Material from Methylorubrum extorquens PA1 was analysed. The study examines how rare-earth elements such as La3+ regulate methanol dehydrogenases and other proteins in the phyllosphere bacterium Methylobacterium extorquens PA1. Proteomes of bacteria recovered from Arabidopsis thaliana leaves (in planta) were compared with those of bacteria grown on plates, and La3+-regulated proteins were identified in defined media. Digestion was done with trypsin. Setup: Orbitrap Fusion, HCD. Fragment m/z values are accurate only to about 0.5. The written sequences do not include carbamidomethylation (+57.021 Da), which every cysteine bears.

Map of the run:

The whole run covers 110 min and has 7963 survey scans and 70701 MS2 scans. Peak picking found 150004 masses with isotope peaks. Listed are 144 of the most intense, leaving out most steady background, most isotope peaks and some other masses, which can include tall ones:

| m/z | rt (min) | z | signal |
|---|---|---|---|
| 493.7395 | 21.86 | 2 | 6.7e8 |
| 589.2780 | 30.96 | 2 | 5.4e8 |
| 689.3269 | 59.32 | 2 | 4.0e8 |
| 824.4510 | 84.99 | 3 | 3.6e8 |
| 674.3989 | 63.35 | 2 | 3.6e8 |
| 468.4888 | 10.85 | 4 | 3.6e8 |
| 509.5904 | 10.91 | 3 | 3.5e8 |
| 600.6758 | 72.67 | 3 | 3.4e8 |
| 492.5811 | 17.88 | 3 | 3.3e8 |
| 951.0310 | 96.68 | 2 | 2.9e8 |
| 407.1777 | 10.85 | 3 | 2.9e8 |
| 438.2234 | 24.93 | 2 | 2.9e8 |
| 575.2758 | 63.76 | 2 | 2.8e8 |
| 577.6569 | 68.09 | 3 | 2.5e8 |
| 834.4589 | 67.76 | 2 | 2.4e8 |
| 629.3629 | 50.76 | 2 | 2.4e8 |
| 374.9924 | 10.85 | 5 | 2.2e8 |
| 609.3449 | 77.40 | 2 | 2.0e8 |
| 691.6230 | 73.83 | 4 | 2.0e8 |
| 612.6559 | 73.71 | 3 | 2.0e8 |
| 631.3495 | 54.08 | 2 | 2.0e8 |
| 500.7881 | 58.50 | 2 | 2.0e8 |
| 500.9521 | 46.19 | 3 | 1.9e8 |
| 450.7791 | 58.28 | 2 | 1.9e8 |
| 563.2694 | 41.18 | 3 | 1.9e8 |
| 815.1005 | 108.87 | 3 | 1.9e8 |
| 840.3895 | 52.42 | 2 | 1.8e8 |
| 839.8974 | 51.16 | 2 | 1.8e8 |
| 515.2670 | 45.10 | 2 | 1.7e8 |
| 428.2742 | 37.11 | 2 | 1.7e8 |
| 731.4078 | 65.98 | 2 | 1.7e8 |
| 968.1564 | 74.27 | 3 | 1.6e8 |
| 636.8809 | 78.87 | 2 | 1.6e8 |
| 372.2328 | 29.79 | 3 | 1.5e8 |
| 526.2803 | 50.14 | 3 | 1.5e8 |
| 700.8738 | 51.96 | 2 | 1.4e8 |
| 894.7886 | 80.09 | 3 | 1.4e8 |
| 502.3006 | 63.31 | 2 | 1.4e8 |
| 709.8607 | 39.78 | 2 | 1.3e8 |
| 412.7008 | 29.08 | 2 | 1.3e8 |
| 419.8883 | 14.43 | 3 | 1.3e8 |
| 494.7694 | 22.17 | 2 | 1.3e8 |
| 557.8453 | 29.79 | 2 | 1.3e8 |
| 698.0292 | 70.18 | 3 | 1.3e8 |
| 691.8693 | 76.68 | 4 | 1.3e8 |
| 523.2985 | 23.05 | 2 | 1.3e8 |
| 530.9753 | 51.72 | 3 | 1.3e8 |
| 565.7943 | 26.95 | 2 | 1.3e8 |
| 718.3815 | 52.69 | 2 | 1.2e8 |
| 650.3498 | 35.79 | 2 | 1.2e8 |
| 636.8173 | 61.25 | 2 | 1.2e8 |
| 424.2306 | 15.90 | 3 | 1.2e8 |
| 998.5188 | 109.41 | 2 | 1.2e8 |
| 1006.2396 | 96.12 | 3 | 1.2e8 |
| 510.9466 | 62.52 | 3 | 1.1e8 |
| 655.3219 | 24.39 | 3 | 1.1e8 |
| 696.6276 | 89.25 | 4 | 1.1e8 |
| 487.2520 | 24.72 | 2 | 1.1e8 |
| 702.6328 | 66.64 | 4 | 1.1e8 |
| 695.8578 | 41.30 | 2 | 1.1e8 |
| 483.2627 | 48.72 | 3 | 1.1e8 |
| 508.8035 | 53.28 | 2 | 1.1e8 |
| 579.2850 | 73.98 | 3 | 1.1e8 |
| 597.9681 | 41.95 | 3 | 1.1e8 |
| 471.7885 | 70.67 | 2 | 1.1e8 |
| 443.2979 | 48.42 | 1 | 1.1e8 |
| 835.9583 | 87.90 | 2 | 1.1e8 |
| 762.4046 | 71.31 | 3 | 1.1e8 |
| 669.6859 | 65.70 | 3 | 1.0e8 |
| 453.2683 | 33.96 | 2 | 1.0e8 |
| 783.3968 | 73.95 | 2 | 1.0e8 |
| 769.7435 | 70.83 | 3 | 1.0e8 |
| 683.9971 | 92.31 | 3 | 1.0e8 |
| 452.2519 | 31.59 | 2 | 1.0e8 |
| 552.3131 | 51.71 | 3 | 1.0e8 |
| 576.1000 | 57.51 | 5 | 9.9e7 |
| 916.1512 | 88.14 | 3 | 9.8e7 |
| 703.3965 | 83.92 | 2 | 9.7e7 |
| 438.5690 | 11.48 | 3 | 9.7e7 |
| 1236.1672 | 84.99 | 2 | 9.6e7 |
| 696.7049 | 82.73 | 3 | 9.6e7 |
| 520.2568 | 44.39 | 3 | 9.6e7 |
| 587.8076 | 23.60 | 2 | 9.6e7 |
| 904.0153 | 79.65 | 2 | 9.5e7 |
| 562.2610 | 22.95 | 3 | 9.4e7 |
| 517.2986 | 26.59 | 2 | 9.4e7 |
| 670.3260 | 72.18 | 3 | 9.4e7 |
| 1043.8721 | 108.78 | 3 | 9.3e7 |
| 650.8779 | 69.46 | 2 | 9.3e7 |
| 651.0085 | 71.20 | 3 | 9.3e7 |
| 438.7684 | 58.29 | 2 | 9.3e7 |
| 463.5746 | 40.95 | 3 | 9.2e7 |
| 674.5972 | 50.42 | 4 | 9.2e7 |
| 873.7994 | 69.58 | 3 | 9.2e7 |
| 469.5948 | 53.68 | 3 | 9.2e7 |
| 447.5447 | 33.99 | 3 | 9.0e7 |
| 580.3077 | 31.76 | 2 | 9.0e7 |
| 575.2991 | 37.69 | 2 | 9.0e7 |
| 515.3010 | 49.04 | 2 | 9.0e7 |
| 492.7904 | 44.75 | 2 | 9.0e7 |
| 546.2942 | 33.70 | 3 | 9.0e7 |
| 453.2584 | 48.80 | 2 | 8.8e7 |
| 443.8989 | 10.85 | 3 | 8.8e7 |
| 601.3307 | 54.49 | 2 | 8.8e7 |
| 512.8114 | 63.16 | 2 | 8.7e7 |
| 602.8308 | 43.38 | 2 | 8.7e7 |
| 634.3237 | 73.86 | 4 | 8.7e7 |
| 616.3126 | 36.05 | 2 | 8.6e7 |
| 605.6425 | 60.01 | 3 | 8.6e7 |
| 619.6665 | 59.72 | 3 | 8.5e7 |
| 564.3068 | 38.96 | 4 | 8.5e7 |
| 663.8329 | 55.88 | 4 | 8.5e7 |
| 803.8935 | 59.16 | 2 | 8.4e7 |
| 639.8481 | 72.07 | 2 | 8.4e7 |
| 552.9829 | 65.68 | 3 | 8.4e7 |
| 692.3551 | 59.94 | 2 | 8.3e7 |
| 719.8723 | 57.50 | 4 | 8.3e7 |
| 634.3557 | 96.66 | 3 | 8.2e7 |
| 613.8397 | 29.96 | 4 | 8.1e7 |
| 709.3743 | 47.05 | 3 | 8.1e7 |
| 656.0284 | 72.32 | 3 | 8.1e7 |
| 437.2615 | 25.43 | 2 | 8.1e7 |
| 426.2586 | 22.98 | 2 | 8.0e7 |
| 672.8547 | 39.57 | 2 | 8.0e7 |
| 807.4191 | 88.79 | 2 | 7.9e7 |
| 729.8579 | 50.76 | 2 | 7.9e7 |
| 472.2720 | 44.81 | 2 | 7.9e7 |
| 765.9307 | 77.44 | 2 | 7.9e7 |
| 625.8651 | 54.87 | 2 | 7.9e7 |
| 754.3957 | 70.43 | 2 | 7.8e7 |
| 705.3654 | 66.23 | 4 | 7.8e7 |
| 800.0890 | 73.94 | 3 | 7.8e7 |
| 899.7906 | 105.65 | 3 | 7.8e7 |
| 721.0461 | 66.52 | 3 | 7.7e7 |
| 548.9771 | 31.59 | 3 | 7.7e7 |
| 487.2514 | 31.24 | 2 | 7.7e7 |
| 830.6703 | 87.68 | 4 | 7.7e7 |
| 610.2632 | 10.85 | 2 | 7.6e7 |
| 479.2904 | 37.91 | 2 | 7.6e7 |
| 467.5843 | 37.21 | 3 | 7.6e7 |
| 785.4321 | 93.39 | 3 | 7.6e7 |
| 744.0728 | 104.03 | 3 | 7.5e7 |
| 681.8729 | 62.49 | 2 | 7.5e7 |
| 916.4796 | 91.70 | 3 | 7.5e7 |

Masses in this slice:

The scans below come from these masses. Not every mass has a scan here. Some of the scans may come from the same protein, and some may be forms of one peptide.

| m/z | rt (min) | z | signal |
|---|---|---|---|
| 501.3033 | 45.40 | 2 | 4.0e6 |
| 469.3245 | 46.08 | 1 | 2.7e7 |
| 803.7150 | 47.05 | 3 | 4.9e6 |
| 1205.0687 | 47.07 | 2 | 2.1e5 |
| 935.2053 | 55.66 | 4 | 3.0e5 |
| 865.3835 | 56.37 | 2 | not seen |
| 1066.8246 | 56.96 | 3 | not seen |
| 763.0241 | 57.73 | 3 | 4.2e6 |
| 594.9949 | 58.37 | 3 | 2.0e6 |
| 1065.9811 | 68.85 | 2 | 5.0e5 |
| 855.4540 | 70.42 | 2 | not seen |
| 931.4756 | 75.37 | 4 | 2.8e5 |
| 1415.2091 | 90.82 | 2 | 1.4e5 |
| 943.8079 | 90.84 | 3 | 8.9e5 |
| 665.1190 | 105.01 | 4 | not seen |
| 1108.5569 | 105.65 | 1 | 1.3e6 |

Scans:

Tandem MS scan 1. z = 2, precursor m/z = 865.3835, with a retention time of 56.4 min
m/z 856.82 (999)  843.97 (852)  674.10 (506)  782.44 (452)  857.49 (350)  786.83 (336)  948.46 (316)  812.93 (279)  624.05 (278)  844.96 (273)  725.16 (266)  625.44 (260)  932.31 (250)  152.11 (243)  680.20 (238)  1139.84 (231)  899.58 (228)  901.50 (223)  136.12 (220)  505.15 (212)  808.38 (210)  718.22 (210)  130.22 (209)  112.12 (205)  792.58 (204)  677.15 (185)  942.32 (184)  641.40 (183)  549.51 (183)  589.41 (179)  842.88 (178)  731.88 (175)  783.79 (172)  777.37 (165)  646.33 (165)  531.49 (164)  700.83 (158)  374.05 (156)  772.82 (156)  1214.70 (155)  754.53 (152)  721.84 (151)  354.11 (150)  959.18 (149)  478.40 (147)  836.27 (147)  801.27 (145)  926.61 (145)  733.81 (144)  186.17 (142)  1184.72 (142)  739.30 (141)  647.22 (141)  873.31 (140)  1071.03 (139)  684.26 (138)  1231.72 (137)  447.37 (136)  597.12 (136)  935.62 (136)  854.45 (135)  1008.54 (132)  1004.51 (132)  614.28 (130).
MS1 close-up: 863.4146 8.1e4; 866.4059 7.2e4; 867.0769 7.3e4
Best match: unassigned

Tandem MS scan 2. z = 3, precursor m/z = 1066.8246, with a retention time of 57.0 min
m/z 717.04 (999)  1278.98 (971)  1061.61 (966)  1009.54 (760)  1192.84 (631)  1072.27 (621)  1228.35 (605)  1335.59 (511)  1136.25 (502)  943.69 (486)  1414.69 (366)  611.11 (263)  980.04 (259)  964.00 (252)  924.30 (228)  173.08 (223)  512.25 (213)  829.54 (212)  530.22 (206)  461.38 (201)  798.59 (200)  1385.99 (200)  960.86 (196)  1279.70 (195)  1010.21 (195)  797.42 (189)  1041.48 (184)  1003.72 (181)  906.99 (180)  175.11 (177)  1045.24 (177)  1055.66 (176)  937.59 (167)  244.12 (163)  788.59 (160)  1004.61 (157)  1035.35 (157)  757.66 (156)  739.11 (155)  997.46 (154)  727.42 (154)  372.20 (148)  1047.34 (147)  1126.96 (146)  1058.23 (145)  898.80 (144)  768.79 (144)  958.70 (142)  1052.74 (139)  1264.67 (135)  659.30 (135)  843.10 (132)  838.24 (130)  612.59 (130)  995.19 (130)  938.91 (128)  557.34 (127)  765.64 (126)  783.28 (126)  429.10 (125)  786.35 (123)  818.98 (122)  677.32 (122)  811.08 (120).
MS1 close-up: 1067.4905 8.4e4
Best match: [Carbamyl]-EAQGTLTALQSENENHPDIADRASSETDR
Posterior probability: 85%
Alternatives: another sequence or form 15%
Explained peaks: b1 = 173.08, y1 = 175.11, b2 = 244.12, b3 = 372.20, b4 = 429.10, y8^2+ = 461.38, b5-H2O = 512.25, b5 = 530.22, y6-NH3 = 677.32, y13^2+ = 717.04, b7-NH3 = 727.42, b8-H2O = 797.42, y16^2+ = 906.99, y17^2+ = 964.00, y28^3+ = 1009.54, y19^2+ = 1072.27, y20^2+ = 1136.25, y21^2+ = 1192.84, y22^2+ = 1228.35, y23^2+ = 1278.98, y12 = 1335.59, y25^2+ = 1385.99

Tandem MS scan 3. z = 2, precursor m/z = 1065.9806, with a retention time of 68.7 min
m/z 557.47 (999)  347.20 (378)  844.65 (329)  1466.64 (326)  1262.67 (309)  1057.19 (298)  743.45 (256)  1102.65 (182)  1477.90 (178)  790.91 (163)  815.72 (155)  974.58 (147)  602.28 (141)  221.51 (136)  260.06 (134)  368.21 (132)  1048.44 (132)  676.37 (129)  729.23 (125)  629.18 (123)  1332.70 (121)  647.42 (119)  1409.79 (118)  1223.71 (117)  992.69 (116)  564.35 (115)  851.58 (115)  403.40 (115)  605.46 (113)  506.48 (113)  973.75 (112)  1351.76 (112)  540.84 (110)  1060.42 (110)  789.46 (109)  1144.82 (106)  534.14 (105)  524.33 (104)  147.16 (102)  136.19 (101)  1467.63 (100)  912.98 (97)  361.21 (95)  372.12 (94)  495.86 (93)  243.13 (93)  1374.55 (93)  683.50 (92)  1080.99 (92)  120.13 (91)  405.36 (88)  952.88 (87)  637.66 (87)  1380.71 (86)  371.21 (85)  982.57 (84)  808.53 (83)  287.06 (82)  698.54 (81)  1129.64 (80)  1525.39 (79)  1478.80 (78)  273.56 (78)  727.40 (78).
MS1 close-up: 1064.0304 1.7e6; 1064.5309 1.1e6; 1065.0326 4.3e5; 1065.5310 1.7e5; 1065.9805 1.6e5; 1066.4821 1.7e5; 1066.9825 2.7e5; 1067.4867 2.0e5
Best match: LEDGSYGFCEETGEPISLK
Posterior probability: 99%
Alternatives: -
Explained peaks: Imm-F = 120.13, Imm-Y = 136.19, y1 = 147.16, b2 = 243.13, y2 = 260.06, y3 = 347.20, y5 = 557.47, b6-H2O = 647.42, y7 = 743.45, y14^2+ = 815.72, y8 = 844.65, b8-H2O = 851.58, y9 = 973.75, precursor-H2O^2+ = 1057.19, y10 = 1102.65, y11 = 1262.67, y12 = 1409.79, y13 = 1466.64, y13 iso1 = 1467.63

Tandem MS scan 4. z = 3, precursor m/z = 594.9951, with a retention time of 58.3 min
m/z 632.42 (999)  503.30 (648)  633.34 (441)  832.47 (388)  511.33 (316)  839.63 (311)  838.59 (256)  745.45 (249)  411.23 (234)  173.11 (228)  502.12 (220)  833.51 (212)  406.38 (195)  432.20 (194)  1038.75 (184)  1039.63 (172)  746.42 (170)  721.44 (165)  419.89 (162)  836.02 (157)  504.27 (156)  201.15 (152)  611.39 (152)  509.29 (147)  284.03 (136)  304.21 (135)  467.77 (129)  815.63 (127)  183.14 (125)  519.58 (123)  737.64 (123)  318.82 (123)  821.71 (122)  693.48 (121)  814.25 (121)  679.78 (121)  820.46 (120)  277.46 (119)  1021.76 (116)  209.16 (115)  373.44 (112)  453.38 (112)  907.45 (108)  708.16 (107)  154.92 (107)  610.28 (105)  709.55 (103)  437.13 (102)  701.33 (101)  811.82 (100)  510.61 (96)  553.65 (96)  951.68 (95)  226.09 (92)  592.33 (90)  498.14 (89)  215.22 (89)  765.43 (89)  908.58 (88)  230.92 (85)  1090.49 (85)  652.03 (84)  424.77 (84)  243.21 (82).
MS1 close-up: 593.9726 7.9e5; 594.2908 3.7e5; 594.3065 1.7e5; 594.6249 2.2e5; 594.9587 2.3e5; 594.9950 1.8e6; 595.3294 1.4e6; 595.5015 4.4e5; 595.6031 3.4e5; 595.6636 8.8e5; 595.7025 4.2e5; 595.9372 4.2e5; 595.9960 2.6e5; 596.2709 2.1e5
Best match: LDARPIATLSLEAQER
Posterior probability: 99%
Alternatives: -
Explained peaks: a2 = 201.15, b5^2+ = 277.46, y2 = 304.21, y6^2+ = 373.44, b8^2+ = 419.89, y3 = 432.20, y4 = 503.30, y4 iso1 = 504.27, y5 = 632.42, y5 iso1 = 633.34, b7 = 737.64, y6 = 745.45, y7 = 832.47, y7 iso1 = 833.51, b8 = 838.59, b9 = 951.68, b10 = 1038.75

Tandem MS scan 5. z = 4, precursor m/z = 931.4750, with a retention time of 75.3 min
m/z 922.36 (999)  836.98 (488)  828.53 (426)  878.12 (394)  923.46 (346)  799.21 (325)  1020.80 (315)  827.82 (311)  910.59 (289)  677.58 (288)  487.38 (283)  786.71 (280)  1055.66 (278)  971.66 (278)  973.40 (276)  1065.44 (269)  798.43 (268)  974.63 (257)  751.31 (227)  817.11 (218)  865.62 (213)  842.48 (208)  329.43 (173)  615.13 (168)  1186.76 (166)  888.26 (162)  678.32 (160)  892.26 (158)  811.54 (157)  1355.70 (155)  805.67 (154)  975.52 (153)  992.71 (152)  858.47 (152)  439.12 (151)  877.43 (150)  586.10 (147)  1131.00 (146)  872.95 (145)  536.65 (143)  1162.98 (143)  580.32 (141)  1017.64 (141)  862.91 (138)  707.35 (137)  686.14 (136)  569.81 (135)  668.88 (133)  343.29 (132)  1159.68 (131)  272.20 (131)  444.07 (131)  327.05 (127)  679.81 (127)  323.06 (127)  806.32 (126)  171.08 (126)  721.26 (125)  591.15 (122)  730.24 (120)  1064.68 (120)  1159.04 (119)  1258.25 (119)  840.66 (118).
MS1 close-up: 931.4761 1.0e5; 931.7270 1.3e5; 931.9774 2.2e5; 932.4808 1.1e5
Best match: EVTHLTGRTDDGAFATVAVVSPGSPVANPAFDVTPAR
Posterior probability: 99%
Alternatives: -
Explained peaks: y5^2+ = 272.20, y3 = 343.29, y4 = 444.07, y9^2+ = 487.38, b5 = 580.32, b18^3+ = 615.13, b13^2+ = 677.58, b15^2+ = 786.71, y16^2+ = 798.43, y7 = 805.67, b16^2+ = 836.98, y8-H2O = 858.47, b8-NH3 or b17-H2O^2+ = 877.43, b18^2+ = 922.36, b19^2+ = 971.66, y9 = 973.40, b20^2+ = 1020.80, b21-H2O^2+ = 1055.66, b21^2+ = 1064.68

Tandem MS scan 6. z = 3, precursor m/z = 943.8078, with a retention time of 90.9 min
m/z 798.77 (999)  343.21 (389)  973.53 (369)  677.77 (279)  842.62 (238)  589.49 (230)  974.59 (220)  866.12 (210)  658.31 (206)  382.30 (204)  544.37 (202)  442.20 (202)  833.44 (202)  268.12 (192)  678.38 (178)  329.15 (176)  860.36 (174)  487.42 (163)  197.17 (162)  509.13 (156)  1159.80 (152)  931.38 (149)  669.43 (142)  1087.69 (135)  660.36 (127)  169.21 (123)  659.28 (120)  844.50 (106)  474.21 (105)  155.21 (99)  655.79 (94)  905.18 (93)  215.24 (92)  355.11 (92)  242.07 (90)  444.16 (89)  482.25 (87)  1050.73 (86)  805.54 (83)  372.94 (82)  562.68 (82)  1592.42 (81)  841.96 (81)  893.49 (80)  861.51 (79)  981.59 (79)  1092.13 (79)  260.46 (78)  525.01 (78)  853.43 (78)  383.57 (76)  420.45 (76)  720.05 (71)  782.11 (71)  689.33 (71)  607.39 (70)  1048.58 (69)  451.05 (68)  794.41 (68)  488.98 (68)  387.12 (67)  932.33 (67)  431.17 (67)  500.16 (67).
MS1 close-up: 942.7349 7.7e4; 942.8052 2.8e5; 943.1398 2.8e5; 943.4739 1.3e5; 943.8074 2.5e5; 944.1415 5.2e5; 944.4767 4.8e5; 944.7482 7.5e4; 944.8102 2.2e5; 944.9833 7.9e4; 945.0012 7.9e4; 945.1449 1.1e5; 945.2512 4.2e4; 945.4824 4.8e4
Relative to scan 5, the neutral mass is about 893.47 Da lighter. The peaks in common include that scan's y3, y4, y7, y9, y9^2+ and y16^2+.
Best match: TDDGAFATVAVVSPGSPVANPAFDVTPAR
Posterior probability: 90%
Alternatives: -
Explained peaks: y3 = 343.21, b5-H2O = 442.20, y4 = 444.16, y9^2+ = 487.42, y10^2+ = 544.37, b6 = 607.39, y6 = 658.31, b7-H2O = 660.36, b7 = 678.38, y16^2+ = 798.77, y7 = 805.54, y17^2+ = 841.96, b9-H2O = 860.36, b9-H2O iso1 = 861.51, b10-H2O = 931.38, b10-H2O iso1 = 932.33, y9 = 973.53, y9 iso1 = 974.59, b11 = 1048.58, y10 = 1087.69

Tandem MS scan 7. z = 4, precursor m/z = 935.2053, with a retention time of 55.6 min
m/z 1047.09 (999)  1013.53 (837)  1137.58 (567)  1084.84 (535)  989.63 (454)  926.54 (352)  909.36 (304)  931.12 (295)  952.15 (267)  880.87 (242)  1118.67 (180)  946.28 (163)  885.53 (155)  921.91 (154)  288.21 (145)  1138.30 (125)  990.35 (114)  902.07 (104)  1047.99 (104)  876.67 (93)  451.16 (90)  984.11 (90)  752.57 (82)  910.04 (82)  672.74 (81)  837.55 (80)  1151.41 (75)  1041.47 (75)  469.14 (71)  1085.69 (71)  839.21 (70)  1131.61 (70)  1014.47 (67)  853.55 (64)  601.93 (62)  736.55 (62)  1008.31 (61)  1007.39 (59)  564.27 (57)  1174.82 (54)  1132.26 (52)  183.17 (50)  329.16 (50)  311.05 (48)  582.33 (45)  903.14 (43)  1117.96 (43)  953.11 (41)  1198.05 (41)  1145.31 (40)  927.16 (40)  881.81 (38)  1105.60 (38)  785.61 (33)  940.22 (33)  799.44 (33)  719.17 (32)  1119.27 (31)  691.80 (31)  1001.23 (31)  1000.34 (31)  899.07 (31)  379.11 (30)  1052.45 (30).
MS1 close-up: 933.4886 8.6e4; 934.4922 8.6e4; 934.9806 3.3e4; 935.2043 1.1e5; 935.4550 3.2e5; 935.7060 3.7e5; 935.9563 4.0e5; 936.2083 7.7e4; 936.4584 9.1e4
Best match: EAQGTLTALQSENENHPDIADRASSETDRAIELR
Posterior probability: 90%
Alternatives: -
Explained peaks: b2-H2O = 183.17, y2 = 288.21, b3-H2O = 311.05, b3 = 329.16, b5-H2O = 469.14, b6-H2O = 582.33, y18^3+ or b13^2+ = 672.74, y13^2+ = 752.57, b9 = 885.53, b17-H2O^2+ or y16^2+ = 902.07, y24^3+ = 909.36, precursor-H2O^4+ = 931.12, y25^3+ = 952.15, y26^3+ = 989.63, y18^2+ = 1008.31, b10 = 1013.53, b10 iso1 = 1014.47, y28^3+ = 1047.09, y29^3+ = 1084.84, b21^2+ = 1117.96, y31^3+ = 1137.58

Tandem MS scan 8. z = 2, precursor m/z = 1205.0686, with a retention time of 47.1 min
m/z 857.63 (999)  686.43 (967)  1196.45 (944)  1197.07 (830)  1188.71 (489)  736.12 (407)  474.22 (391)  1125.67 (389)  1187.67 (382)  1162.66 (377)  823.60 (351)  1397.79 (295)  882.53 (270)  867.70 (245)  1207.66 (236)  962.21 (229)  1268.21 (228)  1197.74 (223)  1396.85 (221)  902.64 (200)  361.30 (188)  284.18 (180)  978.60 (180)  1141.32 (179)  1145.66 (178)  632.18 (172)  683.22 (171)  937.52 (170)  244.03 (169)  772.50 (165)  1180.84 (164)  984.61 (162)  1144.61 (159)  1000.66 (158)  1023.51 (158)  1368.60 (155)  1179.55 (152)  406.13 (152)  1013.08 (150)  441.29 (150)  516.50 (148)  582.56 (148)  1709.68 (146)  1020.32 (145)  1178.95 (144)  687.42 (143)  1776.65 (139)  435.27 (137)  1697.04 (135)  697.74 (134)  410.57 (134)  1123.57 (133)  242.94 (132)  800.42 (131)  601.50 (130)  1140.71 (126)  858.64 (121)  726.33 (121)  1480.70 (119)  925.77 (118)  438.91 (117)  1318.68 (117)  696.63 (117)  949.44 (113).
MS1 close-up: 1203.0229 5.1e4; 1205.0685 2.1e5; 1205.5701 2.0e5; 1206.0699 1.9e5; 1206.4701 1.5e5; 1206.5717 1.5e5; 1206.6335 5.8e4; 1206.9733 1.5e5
Best match: EAQGTLTALQSENENHPDIADR
Posterior probability: 90%
Alternatives: -
Explained peaks: y3 = 361.30, y4 = 474.22, y6 = 686.43, y6 iso1 = 687.42, b8 = 772.50, y7 = 823.60, a9 = 857.63, b9-H2O = 867.70, y8 = 937.52, y17^2+ = 962.21, y21^2+ = 1140.71, y10-H2O = 1162.66, y10 = 1180.84, precursor-H2O^2+ = 1196.45, y12 = 1396.85

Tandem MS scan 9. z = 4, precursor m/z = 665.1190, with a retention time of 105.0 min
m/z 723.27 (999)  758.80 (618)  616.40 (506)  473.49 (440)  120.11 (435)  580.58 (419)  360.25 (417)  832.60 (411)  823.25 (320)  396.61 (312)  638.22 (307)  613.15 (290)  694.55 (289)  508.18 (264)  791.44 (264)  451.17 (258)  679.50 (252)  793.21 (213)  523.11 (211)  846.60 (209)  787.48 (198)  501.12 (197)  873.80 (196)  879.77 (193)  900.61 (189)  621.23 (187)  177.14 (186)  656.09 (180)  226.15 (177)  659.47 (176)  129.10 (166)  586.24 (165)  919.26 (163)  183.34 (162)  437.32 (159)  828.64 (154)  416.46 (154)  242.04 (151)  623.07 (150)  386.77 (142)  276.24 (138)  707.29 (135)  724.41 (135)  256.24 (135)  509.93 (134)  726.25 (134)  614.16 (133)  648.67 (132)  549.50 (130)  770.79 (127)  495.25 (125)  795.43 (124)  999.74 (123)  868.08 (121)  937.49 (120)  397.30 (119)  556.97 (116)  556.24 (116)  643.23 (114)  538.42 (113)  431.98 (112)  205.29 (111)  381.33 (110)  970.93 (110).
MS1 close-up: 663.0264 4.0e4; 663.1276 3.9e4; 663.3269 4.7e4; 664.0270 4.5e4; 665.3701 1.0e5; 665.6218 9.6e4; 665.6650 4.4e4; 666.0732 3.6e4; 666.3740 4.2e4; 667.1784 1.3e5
Best match: SLEQTVELLEAGIDDVLPKPVHVR
Posterior probability: 99%
Alternatives: -
Explained peaks: y8^2+ = 473.49, y9^2+ = 523.11, y10^2+ = 580.58, y11^2+ = 638.22, y12^2+ = 694.55, y13^2+ = 723.27, y14^2+ = 758.80, b7 = 787.48, y15^2+ = 823.25, y7 = 832.60, y16^2+ = 879.77, b8 = 900.61

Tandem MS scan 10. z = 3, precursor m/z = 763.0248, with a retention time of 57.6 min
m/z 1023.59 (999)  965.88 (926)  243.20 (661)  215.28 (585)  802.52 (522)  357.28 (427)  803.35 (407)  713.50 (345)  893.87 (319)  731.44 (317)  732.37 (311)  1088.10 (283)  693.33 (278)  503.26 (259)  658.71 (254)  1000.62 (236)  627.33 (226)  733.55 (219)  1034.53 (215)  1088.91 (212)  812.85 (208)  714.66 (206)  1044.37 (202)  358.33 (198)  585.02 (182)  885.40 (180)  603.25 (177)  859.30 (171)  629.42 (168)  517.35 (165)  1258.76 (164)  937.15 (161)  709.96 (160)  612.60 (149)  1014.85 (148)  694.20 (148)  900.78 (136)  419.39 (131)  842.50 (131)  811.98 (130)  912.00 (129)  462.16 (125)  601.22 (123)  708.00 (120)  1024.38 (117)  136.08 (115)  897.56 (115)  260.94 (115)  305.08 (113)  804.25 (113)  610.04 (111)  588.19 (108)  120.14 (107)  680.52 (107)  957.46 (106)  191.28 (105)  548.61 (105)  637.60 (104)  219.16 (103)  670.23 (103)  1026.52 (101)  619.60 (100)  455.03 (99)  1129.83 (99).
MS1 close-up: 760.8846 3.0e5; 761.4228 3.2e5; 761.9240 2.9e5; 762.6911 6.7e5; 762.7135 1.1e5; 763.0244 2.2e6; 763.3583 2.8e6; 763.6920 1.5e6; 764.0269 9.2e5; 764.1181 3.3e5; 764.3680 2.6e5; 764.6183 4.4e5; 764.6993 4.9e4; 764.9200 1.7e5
Against scan 3, this peptide measures about 156.11 Da heavier. The peaks in common include that scan's b2. Shifted by that mass, divided by the ion's charge: scan 3's y3 to 503.26 (y4 here), y5 to 713.50 (y6 here), y8 to 1000.62 (y9 here), y10 to 1258.76 (y11 here), y14^2+ to 893.87 (y15^2+ here).
Best match: LEDGSYGFCEETGEPISLKR
Posterior probability: 99%
Alternatives: -
Explained peaks: Imm-F = 120.14, Imm-Y = 136.08, a2 = 215.28, b2 = 243.20, y6^2+ = 357.28, y4 = 503.26, y12^2+ = 709.96, y6 = 713.50, y6 iso1 = 714.66, y14^2+ = 811.98, y7 = 842.50, y15^2+ = 893.87, y16^2+ = 937.15, y17^2+ = 965.88, y9 = 1000.62, y11 = 1258.76

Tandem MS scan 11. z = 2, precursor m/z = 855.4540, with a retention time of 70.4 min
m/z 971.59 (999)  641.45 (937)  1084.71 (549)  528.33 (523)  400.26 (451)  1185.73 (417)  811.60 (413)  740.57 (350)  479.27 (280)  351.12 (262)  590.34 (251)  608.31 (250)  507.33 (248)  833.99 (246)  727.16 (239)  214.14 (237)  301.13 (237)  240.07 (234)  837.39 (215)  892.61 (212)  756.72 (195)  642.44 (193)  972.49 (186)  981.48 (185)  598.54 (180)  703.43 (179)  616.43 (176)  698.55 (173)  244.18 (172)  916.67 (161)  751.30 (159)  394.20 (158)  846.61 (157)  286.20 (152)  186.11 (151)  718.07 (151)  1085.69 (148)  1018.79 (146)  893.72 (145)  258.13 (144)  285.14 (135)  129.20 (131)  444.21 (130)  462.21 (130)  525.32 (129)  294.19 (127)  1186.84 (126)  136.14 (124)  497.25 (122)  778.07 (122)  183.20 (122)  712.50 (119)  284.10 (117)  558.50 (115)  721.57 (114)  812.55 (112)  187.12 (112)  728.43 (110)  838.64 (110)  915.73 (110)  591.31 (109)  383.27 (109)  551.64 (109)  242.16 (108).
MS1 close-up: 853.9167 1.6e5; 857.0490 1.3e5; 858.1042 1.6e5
Best match: EQGPLTLCAVIQRPGA
Posterior probability: 99%
Alternatives: -
Explained peaks: y2-H2O = 129.20, y3 = 244.18, b2 = 258.13, y4-NH3 = 383.27, b4-H2O = 394.20, y4 = 400.26, a5 = 497.25, b5-H2O = 507.33, b5 = 525.32, y5 = 528.33, b6-H2O = 608.31, y6 = 641.45, y6 iso1 = 642.44, y13^2+ = 698.55, y14^2+ = 727.16, y7 = 740.57, y8 = 811.60, y8 iso1 = 812.55, precursor-H2O^2+ = 846.61, y9 = 971.59, y9 iso1 = 972.49, y10 = 1084.71, y10 iso1 = 1085.69, y11 = 1185.73, y11 iso1 = 1186.84

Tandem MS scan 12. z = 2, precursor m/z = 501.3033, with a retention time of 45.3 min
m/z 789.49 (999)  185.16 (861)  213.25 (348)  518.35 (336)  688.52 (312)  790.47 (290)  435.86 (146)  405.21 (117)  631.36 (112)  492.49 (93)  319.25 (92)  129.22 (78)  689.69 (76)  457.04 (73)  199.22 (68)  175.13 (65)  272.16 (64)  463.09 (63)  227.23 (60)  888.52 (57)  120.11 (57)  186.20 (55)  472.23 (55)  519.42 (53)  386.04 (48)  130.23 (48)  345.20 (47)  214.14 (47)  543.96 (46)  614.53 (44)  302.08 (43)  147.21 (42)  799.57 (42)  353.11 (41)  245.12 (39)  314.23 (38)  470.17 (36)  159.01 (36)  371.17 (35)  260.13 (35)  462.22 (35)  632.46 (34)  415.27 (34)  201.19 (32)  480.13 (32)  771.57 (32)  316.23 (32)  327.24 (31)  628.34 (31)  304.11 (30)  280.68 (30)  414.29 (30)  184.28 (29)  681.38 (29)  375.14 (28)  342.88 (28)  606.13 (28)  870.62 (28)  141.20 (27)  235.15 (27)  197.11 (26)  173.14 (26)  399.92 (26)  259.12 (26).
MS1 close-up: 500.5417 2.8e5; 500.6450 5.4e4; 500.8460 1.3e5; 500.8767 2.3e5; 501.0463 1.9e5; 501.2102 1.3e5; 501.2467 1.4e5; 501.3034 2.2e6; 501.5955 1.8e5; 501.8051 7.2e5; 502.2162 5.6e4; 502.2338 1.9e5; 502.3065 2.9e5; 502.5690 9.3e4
Best match: LVTGIITER
Posterior probability: 99%
Alternatives: -
Explained peaks: y1 = 175.13, a2 = 185.16, b2 = 213.25, y2 = 304.11, b3 = 314.23, b4 = 371.17, y3 = 405.21, y8-H2O^2+ = 435.86, precursor-H2O^2+ = 492.49, y4 = 518.35, y4 iso1 = 519.42, y5 = 631.36, y5 iso1 = 632.46, y6 = 688.52, y6 iso1 = 689.69, y7 = 789.49, y7 iso1 = 790.47, y8-H2O = 870.62, y8 = 888.52

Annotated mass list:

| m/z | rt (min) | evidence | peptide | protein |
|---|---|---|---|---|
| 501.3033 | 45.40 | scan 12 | LVTGIITER | mtnA |
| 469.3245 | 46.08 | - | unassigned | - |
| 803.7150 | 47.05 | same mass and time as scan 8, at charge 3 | EAQGTLTALQSENENHPDIADR | dksA |
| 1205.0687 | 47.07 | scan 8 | EAQGTLTALQSENENHPDIADR | dksA |
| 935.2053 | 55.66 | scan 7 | EAQGTLTALQSENENHPDIADRASSETDRAIELR | dksA |
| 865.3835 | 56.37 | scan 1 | unassigned | - |
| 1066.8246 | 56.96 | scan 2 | [Carbamyl]-EAQGTLTALQSENENHPDIADRASSETDR | dksA |
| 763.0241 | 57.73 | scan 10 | LEDGSYGFCEETGEPISLKR | dksA |
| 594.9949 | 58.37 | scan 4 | LDARPIATLSLEAQER | dksA |
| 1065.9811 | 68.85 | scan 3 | LEDGSYGFCEETGEPISLK | dksA |
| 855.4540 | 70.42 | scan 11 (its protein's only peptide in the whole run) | EQGPLTLCAVIQRPGA | ABC transporter ATPase (A0A2N9AJJ5) (rests on one peptide) |
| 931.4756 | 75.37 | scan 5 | EVTHLTGRTDDGAFATVAVVSPGSPVANPAFDVTPAR | mtnA |
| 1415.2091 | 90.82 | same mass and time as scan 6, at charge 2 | TDDGAFATVAVVSPGSPVANPAFDVTPAR | mtnA |
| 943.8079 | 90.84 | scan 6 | TDDGAFATVAVVSPGSPVANPAFDVTPAR | mtnA |
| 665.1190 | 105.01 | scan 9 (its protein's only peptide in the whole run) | SLEQTVELLEAGIDDVLPKPVHVR | Two-component response regulator (A0A2N9AY72) (rests on one peptide) |
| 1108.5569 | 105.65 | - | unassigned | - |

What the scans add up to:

- Scans 2, 3, 4, 7, 8 and 10: 6 peptides of RNA polymerase-binding transcription factor DksA (dksA, A0A1S1P8R3, Methylorubrum extorquens). These scans cover residues 41-74 and 93-128 of its 139 residues.
- Scans 5, 6 and 12: 3 peptides of Methylthioribose-1-phosphate isomerase (mtnA, B7KZ66, Methylorubrum extorquens). These scans cover residues 299-344 of its 365 residues.